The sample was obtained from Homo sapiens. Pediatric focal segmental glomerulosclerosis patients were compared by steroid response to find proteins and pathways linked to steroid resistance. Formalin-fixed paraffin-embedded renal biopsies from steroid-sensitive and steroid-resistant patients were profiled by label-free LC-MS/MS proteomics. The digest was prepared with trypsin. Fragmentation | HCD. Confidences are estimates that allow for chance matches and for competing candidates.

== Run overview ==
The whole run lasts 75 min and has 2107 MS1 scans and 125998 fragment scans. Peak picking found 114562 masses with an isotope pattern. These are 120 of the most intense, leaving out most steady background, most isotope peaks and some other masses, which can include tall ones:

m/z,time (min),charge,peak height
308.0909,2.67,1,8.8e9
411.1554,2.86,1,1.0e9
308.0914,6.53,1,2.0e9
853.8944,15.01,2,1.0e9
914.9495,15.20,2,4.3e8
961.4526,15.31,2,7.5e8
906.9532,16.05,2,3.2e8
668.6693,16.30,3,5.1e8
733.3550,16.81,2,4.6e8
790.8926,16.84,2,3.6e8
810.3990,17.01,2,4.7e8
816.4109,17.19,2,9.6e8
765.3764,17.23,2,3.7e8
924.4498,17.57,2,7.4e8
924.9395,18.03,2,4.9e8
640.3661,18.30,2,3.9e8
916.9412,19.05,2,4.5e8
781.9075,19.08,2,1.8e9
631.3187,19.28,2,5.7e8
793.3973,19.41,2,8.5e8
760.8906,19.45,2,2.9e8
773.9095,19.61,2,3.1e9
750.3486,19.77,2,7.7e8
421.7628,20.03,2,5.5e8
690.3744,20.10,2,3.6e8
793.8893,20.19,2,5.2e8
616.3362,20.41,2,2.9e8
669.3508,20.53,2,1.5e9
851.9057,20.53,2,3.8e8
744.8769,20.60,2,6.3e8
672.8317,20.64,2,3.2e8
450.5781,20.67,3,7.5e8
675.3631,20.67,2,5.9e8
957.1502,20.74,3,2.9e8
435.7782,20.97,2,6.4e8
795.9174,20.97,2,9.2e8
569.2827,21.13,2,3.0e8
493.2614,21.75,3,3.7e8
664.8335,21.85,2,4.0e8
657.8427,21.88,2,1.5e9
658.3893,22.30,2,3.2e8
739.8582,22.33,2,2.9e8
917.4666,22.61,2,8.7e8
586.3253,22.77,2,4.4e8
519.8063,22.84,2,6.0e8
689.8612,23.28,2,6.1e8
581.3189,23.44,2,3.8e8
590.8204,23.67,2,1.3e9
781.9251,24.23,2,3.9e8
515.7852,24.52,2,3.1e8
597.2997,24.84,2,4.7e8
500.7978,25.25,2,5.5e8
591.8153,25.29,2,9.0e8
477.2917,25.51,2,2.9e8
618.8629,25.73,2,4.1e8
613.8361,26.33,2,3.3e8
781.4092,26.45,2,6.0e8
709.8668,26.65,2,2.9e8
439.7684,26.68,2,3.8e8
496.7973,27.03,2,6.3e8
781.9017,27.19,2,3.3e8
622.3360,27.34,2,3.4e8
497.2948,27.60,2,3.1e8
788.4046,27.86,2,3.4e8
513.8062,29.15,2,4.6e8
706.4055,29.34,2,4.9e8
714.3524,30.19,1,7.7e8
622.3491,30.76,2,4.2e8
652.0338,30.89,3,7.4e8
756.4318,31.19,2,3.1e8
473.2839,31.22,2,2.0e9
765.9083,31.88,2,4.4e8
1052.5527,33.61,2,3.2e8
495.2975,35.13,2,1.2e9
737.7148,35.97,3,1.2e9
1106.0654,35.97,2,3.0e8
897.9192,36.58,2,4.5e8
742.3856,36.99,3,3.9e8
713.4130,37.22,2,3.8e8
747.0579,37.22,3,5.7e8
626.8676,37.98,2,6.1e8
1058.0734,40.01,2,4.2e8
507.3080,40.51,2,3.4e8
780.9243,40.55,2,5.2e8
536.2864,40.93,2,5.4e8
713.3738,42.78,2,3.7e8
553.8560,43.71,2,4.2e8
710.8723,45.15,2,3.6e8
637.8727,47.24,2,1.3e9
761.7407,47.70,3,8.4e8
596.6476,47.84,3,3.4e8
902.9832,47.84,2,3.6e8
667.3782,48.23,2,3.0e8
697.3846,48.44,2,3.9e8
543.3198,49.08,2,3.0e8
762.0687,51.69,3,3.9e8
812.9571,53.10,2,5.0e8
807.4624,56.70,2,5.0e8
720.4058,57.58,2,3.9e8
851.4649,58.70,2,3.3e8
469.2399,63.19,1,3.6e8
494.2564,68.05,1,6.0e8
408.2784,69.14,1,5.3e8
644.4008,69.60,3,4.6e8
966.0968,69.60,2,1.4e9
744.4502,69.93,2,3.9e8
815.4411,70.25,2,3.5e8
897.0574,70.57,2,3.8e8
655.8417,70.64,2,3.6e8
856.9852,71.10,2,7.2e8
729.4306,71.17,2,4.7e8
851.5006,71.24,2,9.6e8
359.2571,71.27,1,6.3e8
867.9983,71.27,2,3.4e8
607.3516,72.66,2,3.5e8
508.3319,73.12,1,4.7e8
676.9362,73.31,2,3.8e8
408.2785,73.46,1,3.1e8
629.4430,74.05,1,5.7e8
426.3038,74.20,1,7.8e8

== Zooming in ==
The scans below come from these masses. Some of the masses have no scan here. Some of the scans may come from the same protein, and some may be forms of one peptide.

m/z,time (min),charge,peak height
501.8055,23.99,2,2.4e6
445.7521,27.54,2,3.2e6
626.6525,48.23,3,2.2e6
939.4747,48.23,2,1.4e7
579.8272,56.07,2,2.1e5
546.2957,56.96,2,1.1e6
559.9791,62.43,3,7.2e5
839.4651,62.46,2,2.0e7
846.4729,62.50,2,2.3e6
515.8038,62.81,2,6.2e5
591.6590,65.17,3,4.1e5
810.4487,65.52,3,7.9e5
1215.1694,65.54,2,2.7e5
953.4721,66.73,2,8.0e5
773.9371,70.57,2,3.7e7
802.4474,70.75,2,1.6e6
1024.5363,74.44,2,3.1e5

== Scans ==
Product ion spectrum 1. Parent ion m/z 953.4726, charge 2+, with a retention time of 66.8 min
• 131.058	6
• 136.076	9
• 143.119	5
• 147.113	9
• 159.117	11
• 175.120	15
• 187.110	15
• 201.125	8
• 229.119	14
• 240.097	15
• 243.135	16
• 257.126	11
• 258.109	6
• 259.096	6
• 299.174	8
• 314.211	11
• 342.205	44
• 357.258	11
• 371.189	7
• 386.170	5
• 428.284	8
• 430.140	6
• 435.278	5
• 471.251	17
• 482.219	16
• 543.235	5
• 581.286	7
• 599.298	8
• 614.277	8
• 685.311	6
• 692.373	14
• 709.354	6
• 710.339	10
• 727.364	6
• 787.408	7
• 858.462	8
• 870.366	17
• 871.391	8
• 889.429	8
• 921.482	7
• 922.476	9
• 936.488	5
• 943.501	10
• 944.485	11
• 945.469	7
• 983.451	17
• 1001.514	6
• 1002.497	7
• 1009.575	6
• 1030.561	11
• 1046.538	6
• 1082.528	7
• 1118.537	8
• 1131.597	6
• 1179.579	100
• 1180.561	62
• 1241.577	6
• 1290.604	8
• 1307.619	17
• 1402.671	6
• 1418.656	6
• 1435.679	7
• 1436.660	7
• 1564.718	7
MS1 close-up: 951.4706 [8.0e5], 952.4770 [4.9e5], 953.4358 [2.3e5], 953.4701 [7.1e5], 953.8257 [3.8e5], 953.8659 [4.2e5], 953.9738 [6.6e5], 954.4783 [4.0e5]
Suggested sequence: (fo)-TVIEQQPVLC(cam)EVFC(cam)R, 0.85; or anything else, 0.15
Ions assigned:
- y1, 175.120
- y3, 482.219
- y4, 581.286
- y5, 710.339
- y6, 870.366
- y7, 983.451
- y8, 1082.528
- y9, 1179.579
- y10, 1307.619
- y11, 1435.679
- y12, 1564.718
- b2, 229.119
- b3, 342.205
- b4, 471.251
- b5, 599.298
- b6, 727.364
- y10-NH3, 1290.604
- y11-NH3, 1418.656
- b6-H2O, 709.354
- a2, 201.125
- a3, 314.211
- internal EQ-H2O, 240.097
- internal IE, 243.135
- internal QQ, 257.126
- internal EQ, 258.109
- internal EQQ, 386.170

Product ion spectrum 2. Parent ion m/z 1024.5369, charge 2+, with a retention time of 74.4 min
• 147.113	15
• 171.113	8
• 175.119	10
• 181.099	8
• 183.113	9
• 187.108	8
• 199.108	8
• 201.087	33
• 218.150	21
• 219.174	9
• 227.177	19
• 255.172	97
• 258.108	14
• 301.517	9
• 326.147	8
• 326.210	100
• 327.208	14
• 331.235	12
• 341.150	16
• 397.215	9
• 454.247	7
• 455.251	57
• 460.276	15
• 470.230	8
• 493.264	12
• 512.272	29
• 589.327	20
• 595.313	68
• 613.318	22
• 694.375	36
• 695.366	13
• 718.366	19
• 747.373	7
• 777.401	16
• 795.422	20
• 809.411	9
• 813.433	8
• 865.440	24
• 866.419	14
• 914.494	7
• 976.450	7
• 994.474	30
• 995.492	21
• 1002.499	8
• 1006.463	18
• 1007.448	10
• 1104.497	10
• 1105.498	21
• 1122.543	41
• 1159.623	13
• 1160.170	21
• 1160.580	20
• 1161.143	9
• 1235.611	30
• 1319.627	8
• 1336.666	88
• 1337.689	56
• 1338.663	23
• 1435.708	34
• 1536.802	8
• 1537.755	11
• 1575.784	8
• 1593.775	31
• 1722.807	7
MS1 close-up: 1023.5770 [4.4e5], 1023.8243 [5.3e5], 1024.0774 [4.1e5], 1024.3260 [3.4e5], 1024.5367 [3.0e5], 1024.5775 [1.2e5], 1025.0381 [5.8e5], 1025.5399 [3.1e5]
Suggested sequence: (fo)-LIAEGTVTLQEFEEEIAK, 0.90
Ions assigned:
- y1, 147.113
- y2, 218.150
- y3, 331.235
- y4, 460.276
- y5, 589.327
- y6, 718.366
- y7, 865.440
- y8, 994.474
- y9, 1122.543
- y10, 1235.611
- y11, 1336.666
- y12, 1435.708
- y13, 1536.802
- y14, 1593.775
- b2, 255.172
- b3, 326.210
- b4, 455.251
- b5, 512.272
- b6, 613.318
- b8, 813.433
- y8-H2O, 976.450
- y9-NH3, 1105.498
- y11-NH3, 1319.627
- y14-H2O, 1575.784
- b6-H2O, 595.313
- b7-H2O, 694.375
- b8-H2O, 795.422
- a2, 227.177
- internal AE, 201.087
- internal QE, 258.108

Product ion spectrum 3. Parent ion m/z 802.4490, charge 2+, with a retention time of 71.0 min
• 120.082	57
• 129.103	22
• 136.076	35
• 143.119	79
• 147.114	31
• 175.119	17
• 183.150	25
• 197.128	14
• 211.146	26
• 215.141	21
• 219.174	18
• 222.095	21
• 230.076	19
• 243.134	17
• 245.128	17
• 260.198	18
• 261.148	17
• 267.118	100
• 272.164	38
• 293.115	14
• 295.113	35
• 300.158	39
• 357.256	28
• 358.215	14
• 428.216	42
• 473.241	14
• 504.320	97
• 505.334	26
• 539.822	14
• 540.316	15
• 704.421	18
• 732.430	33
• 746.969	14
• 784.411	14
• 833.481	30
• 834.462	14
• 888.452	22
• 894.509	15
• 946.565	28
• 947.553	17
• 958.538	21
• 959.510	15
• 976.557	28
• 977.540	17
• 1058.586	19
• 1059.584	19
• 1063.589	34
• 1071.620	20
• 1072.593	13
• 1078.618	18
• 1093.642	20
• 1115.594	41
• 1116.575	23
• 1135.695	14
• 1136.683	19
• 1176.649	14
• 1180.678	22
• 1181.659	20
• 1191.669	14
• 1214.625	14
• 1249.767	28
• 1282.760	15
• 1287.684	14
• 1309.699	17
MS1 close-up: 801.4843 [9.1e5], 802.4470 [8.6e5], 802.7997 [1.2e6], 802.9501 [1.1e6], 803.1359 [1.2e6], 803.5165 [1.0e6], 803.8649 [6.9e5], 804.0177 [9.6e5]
Suggested sequence: (cam)-LEQISPFPFDLIK, 0.65; or LE(cam)QISPFPFDLIK, 0.05; or anything else, 0.30
The doubt is over which residue is modified.
Ions assigned (top candidate):
- y1, 147.114
- y2, 260.198
- y6, 732.430
- y8, 976.557
- y9, 1063.589
- b2, 300.158
- b3, 428.216
- b9, 1116.575
- y1-H2O, 129.103
- y8-H2O, 958.538
- a1, 143.119
- a2, 272.164
- internal PFDL, 473.241
- immonium F, 120.082

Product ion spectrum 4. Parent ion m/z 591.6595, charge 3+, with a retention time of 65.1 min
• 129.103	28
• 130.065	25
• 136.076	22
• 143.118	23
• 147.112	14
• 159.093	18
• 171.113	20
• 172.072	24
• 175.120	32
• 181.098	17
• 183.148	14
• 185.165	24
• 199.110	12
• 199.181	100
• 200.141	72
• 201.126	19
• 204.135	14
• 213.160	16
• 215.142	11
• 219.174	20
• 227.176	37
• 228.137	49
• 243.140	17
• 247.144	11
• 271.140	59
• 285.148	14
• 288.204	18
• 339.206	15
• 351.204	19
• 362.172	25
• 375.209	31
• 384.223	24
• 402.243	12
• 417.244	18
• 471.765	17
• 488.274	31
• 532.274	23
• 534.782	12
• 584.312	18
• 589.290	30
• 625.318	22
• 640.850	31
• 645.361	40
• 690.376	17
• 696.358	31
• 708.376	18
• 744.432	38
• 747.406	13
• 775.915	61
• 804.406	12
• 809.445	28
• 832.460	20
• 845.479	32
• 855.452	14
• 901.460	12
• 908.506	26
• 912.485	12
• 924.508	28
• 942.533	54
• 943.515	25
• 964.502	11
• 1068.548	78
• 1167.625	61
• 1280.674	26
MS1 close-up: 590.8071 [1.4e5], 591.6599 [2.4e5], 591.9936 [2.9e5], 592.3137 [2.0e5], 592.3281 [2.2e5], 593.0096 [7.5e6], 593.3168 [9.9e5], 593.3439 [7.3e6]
Suggested sequence: (cam)-AVFVDLEPTVIDEIR, 0.70; or anything else, 0.30
Ions assigned:
- y1, 175.120
- y2, 288.204
- y3, 417.244
- y4, 532.274
- y5, 645.361
- y6, 744.432
- y7, 845.479
- y8, 942.533
- y8++, 471.765
- b2, 228.137
- b3, 375.209
- b5, 589.290
- y8-H2O, 924.508
- y10-NH3, 1167.625
- y10-NH3++, 584.312
- a2, 200.141
- internal FVD, 362.172

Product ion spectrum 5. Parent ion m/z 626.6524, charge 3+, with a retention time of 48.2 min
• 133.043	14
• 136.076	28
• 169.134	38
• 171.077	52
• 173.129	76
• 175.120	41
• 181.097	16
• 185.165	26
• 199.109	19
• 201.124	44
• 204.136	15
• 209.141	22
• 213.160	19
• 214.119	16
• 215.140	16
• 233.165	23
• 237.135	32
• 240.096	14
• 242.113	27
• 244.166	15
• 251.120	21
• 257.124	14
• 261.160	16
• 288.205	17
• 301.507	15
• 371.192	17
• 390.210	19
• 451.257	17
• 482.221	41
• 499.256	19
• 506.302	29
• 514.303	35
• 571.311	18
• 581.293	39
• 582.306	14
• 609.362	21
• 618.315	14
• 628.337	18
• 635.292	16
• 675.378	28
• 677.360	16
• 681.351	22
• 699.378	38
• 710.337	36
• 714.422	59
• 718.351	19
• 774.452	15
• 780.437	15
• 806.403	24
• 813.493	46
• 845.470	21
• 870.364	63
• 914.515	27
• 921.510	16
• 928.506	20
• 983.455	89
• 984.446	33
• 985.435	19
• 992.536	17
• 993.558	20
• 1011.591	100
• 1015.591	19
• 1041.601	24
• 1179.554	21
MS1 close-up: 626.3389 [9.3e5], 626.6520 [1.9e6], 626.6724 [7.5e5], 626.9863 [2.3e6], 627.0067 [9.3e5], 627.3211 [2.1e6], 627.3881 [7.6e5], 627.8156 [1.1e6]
Against scan 1, this peptide measures about 28.00 Da lighter. Shared peaks include scan 1's y1, y3, y4, y5, y6 and y7. Moved by the same mass: scan 1's b2 to 201.124, b5 to 571.311, b6 to 699.378.
Suggested sequence: TVIEQQPVLC(cam)EVFC(cam)R, 0.99
Ions assigned:
- y1, 175.120
- y3, 482.221
- y4, 581.293
- y5, 710.337
- y6, 870.364
- y7, 983.455
- y11++, 718.351
- b2, 201.124
- b5, 571.311
- b6, 699.378
- a2, 173.129
- internal IEQ, 371.192
- internal IEQQ, 499.256
- immonium C(cam), 133.043

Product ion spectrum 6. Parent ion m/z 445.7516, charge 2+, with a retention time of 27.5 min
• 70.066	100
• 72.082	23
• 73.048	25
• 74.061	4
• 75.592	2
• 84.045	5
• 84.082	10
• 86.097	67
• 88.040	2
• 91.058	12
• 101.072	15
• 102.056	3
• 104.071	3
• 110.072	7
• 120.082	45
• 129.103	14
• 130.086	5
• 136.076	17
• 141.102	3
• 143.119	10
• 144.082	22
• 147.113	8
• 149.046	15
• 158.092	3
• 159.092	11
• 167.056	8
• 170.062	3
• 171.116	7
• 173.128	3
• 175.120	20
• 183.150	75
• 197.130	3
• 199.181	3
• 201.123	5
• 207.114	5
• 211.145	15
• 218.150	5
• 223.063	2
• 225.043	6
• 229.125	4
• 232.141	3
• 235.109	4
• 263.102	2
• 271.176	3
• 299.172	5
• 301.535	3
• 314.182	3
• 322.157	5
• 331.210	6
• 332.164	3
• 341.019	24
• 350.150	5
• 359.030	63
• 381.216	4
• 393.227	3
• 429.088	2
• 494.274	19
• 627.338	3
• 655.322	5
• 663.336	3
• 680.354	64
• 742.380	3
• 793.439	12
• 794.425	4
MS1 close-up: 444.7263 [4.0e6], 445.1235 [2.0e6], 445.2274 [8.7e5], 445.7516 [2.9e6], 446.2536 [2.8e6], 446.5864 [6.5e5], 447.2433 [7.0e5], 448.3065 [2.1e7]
Suggested sequence: PIWYVGR, 0.99
Ions assigned:
- y1, 175.120
- y2, 232.141
- y3, 331.210
- y4, 494.274
- y5, 680.354
- y6, 793.439
- b2, 211.145
- y1-NH3, 158.092
- y3-NH3, 314.182
- y5-NH3++, 332.164
- a2, 183.150
- internal WY-CO, 322.157
- internal WY, 350.150
- immonium P, 70.066
- immonium V, 72.082
- immonium L/I, 86.097
- immonium Y, 136.076
- immonium W, 159.092

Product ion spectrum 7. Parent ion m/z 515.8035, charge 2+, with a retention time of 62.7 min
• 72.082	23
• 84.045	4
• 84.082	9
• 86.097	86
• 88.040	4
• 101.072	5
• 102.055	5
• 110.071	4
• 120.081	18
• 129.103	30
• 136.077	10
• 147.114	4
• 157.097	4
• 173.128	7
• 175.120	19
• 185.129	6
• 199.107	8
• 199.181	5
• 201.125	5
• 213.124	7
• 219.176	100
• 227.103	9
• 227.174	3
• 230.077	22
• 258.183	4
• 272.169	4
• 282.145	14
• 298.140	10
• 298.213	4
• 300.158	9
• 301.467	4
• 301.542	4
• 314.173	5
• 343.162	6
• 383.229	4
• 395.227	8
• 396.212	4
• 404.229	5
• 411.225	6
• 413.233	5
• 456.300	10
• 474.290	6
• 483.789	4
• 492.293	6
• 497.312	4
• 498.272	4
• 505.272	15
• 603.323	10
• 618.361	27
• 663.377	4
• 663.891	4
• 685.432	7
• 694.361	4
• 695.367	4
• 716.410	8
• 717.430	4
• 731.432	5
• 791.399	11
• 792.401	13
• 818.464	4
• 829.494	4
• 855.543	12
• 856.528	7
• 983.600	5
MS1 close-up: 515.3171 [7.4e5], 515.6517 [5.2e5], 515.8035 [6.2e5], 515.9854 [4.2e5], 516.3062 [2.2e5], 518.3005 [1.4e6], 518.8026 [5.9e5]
Suggested sequence: (fo)-LASILTSAAR, 0.85; or anything else, 0.15
Ions assigned:
- y1, 175.120
- y4, 404.229
- y5, 505.272
- y6, 618.361
- y7, 731.432
- y8, 818.464
- b2, 213.124
- b3, 300.158
- b4, 413.233
- b3-H2O, 282.145
- b4-H2O, 395.227
- a2, 185.129
- immonium L/I, 86.097

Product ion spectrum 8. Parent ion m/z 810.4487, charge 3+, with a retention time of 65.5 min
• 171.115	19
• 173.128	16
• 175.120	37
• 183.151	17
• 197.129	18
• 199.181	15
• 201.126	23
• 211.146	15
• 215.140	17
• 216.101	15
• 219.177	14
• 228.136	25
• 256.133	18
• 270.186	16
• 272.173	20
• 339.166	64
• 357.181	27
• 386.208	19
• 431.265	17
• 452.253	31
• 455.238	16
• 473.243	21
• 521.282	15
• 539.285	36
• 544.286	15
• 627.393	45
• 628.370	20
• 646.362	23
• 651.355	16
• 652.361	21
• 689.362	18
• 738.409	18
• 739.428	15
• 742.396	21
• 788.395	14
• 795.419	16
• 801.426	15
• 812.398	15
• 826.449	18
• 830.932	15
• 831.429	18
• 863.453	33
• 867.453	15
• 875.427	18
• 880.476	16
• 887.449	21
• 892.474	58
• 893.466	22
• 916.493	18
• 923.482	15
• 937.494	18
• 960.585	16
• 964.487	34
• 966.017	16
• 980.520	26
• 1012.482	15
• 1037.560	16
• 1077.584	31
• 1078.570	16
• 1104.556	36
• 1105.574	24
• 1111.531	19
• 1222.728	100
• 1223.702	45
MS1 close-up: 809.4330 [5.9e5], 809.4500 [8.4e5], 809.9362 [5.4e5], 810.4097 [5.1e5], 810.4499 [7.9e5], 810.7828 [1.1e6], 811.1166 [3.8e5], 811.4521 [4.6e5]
Suggested sequence: (fo)-NITLSLVANPSHLEAVDPVVQGK, 0.85; or anything else, 0.15
Ions assigned:
- y4, 431.265
- y6, 627.393
- y7, 742.396
- y10++, 521.282
- y12++, 646.362
- y14++, 738.409
- y15++, 795.419
- y16++, 830.932
- y17++, 880.476
- y19++, 980.520
- b2, 256.133
- b3, 357.181
- y21-H2O++, 1078.570
- b3-H2O, 339.166
- b4-H2O, 452.253
- b5-H2O, 539.285
- b6-H2O, 652.361
- b9-NH3, 937.494
- b17-NH3++, 893.466
- a2, 228.136
- y16++ iso1, 831.429

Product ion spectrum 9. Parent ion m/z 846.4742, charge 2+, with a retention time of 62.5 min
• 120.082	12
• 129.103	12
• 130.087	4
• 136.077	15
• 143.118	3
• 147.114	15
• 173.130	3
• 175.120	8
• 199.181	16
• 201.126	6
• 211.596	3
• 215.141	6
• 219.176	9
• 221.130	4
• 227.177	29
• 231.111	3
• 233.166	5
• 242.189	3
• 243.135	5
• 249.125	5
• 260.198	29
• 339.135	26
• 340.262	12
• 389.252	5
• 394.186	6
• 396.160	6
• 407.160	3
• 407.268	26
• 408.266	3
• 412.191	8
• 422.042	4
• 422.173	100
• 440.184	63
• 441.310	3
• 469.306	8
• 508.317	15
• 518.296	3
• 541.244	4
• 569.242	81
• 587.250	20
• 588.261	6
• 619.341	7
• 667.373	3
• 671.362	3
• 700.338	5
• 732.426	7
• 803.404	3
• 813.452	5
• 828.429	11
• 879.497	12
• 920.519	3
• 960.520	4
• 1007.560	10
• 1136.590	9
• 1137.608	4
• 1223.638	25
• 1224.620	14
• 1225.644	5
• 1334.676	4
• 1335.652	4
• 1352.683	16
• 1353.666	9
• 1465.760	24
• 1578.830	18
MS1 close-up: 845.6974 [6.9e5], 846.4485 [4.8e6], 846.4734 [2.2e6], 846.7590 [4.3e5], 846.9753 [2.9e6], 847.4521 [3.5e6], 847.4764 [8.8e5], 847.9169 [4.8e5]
Suggested sequence: none found

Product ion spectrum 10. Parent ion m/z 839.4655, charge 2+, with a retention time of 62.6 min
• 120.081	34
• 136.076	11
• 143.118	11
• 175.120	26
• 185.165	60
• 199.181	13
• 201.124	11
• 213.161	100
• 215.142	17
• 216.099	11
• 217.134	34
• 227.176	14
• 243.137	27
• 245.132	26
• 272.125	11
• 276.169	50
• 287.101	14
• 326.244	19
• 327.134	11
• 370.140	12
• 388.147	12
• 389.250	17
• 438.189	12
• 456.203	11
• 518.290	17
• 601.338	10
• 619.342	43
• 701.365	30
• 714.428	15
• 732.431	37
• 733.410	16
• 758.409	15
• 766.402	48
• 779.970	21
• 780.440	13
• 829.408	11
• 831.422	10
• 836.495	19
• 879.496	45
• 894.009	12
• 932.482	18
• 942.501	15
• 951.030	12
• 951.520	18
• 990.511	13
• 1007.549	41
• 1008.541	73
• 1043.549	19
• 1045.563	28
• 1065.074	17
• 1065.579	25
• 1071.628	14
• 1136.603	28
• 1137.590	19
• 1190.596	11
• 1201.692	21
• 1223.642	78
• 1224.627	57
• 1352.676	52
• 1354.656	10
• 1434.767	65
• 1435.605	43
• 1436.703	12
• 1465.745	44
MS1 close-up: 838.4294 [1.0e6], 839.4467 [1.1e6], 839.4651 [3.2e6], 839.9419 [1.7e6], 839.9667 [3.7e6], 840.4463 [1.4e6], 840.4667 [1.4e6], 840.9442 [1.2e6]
Suggested sequence: VLLESEQFLTELTR, 0.99
Ions assigned:
- y1, 175.120
- y2, 276.169
- y3, 389.250
- y4, 518.290
- y5, 619.342
- y6, 732.431
- y7, 879.496
- y8, 1007.549
- y9, 1136.603
- y10, 1223.642
- y11, 1352.676
- y12, 1465.745
- b2, 213.161
- b3, 326.244
- y5-H2O, 601.338
- y6-H2O, 714.428
- y8-NH3, 990.511
- a2, 185.165
- internal LL-CO, 199.181
- internal LT, 215.142
- internal LL, 227.176
- internal LE, 243.137
- immonium F, 120.081

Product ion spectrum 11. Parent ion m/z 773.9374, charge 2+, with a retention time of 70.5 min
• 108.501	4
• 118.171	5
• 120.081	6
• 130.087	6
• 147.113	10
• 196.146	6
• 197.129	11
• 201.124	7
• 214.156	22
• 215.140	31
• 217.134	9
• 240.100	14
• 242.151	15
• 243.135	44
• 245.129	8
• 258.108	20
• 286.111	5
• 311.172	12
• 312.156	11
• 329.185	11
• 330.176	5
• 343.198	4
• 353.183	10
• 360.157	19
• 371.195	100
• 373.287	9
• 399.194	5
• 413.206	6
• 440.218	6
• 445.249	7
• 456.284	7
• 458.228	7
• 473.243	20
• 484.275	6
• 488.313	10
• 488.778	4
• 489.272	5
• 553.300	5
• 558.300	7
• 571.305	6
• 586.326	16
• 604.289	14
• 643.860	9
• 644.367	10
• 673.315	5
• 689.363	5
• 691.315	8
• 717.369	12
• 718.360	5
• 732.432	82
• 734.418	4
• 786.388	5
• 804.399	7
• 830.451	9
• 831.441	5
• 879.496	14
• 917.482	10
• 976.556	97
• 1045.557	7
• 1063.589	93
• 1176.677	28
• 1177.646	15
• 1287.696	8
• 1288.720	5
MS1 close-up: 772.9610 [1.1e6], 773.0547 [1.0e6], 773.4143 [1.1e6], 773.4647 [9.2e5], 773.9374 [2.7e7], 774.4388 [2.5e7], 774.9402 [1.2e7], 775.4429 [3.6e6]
Suggested sequence: LEQISPFPFDLIK, 0.99
Ions assigned:
- y1, 147.113
- y3, 373.287
- y4, 488.313
- y6, 732.432
- y7, 879.496
- y8, 976.556
- y8++, 488.778
- y9, 1063.589
- y10, 1176.677
- b2, 243.135
- b3, 371.195
- b4, 484.275
- b5, 571.305
- y1-NH3, 130.087
- y9-H2O, 1045.557
- y11-NH3, 1287.696
- y11-H2O++, 643.860
- b3-H2O, 353.183
- b5-H2O, 553.300
- a2, 215.140
- a3, 343.198
- a4, 456.284
- internal IS, 201.124
- internal QI-CO, 214.156
- internal PF-CO, 217.134
- internal EQ-H2O, 240.100
- internal QI, 242.151
- internal PF, 245.129
- internal EQ, 258.108
- internal QIS-H2O, 311.172
- internal QIS, 329.185
- internal PFD, 360.157
- internal ISPF, 445.249
- internal EQIS, 458.228
- internal PFDL, 473.243
- internal FDLI, 489.272
- internal PFDLI, 586.326
- internal PFPFDL, 717.369
- immonium F, 120.081
- y11-H2O++ iso1, 644.367

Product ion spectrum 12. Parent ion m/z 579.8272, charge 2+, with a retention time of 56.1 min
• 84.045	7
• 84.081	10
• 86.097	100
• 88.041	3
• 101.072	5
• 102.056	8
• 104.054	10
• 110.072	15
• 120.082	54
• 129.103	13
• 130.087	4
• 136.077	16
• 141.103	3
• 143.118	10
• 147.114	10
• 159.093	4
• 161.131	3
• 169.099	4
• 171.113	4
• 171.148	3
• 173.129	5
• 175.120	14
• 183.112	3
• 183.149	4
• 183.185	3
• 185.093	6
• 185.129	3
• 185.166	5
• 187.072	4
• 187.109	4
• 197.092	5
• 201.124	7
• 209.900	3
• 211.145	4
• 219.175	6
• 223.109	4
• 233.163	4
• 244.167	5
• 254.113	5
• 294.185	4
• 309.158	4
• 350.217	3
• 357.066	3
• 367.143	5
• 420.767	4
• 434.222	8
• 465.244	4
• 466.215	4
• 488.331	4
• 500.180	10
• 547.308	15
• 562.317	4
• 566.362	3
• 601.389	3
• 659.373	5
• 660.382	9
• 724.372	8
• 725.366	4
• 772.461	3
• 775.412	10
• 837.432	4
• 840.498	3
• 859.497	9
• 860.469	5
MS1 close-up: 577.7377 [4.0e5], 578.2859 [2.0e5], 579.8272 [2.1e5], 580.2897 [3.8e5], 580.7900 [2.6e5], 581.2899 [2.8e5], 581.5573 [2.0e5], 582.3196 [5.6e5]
Suggested sequence: DALSLEEILR, 0.60; or anything else, 0.40
Ions assigned:
- y1, 175.120
- y5, 659.373
- y6, 772.461
- y7, 859.497
- b2, 187.072
- a1, 88.041
- immonium E-H2O, 84.045
- immonium L/I, 86.097
- immonium E, 102.056

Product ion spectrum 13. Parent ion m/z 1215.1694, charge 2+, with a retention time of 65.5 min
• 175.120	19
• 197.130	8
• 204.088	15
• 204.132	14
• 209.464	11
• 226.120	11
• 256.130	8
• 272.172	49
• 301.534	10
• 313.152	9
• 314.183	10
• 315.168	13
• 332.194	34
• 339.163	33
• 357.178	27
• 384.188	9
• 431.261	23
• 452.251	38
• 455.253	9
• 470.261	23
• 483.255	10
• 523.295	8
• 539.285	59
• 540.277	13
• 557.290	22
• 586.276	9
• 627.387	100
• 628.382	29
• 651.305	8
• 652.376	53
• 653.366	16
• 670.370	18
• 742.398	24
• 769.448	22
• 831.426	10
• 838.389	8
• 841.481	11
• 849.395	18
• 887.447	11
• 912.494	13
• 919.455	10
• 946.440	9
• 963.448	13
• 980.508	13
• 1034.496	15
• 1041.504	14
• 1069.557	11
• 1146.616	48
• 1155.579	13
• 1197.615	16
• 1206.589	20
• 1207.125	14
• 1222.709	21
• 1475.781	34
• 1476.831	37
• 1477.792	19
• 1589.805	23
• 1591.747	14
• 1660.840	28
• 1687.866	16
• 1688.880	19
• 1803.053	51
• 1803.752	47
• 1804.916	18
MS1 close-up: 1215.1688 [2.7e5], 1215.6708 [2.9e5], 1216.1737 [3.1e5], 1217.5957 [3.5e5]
Same neutral mass as scan 8, in a different charge state and at about the same time. The peaks in common include scan 8's b2, b3, y4, y6 and y7.
Suggested sequence: (fo)-NITLSLVANPSHLEAVDPVVQGK, 0.90
Ions assigned:
- y2, 204.132
- y3, 332.194
- y4, 431.261
- y6, 627.387
- y7, 742.398
- y8, 841.481
- y14, 1475.781
- y15, 1589.805
- y16, 1660.840
- b2, 256.130
- b3, 357.178
- b4, 470.261
- b5, 557.290
- b6, 670.370
- b7, 769.448
- y3-H2O, 314.183
- y3-NH3, 315.168
- b3-H2O, 339.163
- b4-H2O, 452.251
- b5-H2O, 539.285
- b5-NH3, 540.277
- b6-H2O, 652.376
- internal PV, 197.130

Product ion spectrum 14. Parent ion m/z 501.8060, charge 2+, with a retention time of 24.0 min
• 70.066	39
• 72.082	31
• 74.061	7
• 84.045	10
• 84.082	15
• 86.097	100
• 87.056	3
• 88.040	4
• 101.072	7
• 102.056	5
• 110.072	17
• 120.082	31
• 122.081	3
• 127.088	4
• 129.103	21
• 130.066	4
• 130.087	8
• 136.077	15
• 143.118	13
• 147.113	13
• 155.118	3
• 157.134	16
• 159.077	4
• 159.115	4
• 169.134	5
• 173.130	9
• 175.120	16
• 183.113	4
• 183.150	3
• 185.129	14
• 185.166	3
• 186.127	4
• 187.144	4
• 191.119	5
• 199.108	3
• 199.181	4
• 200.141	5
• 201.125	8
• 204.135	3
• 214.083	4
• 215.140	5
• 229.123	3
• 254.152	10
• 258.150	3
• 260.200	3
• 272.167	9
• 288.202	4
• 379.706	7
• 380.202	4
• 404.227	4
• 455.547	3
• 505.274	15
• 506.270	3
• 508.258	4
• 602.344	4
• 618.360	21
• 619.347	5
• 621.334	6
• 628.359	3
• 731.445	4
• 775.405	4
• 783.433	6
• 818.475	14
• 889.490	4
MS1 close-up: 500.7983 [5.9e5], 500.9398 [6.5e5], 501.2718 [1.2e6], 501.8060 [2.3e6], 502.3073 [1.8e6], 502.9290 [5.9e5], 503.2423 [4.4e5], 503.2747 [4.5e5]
Relative to scan 7, this peptide measures about 28.00 Da lighter. Shared peaks include scan 7's y1, y4, y5, y6, y7 and y8. Moved by the same mass: that scan's b2 to 185.129.
Suggested sequence: LASILTSAAR, 0.99
Ions assigned:
- y1, 175.120
- y4, 404.227
- y5, 505.274
- y6, 618.360
- y7, 731.445
- y8, 818.475
- b2, 185.129
- b3-H2O, 254.152
- a2, 157.134
- immonium T, 74.061
- immonium L/I, 86.097

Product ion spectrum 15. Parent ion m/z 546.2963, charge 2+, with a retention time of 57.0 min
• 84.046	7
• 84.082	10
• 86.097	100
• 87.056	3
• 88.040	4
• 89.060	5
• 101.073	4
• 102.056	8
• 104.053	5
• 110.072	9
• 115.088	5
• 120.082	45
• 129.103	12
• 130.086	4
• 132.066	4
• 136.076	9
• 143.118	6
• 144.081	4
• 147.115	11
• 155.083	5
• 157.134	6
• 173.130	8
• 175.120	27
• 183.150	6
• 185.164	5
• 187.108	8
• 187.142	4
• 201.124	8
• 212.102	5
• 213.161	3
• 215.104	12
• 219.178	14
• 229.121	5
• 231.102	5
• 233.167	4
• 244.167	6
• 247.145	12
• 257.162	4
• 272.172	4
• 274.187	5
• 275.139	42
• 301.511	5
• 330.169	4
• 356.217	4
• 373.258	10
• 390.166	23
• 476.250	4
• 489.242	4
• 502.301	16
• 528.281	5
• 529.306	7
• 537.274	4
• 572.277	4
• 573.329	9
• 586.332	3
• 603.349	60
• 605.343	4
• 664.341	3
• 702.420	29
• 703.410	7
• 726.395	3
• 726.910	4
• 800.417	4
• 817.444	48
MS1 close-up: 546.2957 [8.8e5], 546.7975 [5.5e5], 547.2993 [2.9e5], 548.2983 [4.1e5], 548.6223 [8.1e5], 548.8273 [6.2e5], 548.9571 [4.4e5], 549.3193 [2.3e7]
Suggested sequence: (fo)-FVDVTEVVR, 0.70; or anything else, 0.30
Ions assigned:
- y1, 175.120
- y2, 274.187
- y3, 373.258
- y4, 502.301
- y5, 603.349
- y6, 702.420
- y7, 817.444
- b2, 275.139
- b3, 390.166
- b4, 489.242
- y2-NH3, 257.162
- y7-NH3, 800.417
- b5-H2O, 572.277
- a2, 247.145
- internal VT-CO, 173.130
- internal VD-CO, 187.108
- internal VT, 201.124
- internal VD, 215.104
- internal EV, 229.121
- internal VTE, 330.169
- immonium E-H2O, 84.046
- immonium D, 88.040
- immonium E, 102.056
- immonium F, 120.082

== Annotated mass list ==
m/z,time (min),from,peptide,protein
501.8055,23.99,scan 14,LASILTSAAR,COASY
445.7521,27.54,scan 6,PIWYVGR,OGDHL
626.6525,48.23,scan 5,TVIEQQPVLC(cam)EVFC(cam)R,GGT1 (or a close relative)
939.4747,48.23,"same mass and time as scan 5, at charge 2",TVIEQQPVLC(cam)EVFC(cam)R,GGT1 (or a close relative)
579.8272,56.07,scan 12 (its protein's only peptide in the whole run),DALSLEEILR (uncertain),"SPIRE1, if the peptide is right (rests on one peptide)"
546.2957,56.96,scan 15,(fo)-FVDVTEVVR (uncertain),"GGT1 (or a close relative), if the peptide is right"
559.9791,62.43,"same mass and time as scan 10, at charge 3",VLLESEQFLTELTR,SRP14
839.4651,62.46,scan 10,VLLESEQFLTELTR,SRP14
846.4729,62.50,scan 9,unassigned,-
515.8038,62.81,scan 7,(fo)-LASILTSAAR,COASY
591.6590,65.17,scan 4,(cam)-AVFVDLEPTVIDEIR (uncertain),"TUBA4A, if the peptide is right"
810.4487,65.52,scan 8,(fo)-NITLSLVANPSHLEAVDPVVQGK,OGDHL
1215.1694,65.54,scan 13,(fo)-NITLSLVANPSHLEAVDPVVQGK,OGDHL
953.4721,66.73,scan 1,(fo)-TVIEQQPVLC(cam)EVFC(cam)R,GGT1 (or a close relative)
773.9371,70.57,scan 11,LEQISPFPFDLIK,OGDHL
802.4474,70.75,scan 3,(cam)-LEQISPFPFDLIK (uncertain),"OGDHL, if the peptide is right"
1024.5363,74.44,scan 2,(fo)-LIAEGTVTLQEFEEEIAK,OGDHL

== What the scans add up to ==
- Scans 2, 6, 8, 11 and 13: 4 peptides of 2-oxoglutarate dehydrogenase-like, mitochondrial (OGDHL, Q9ULD0). These scans cover residues 352-374, 531-548, 916-928 and 968-974 of its 1010 residues. Scan 3 may belong here too.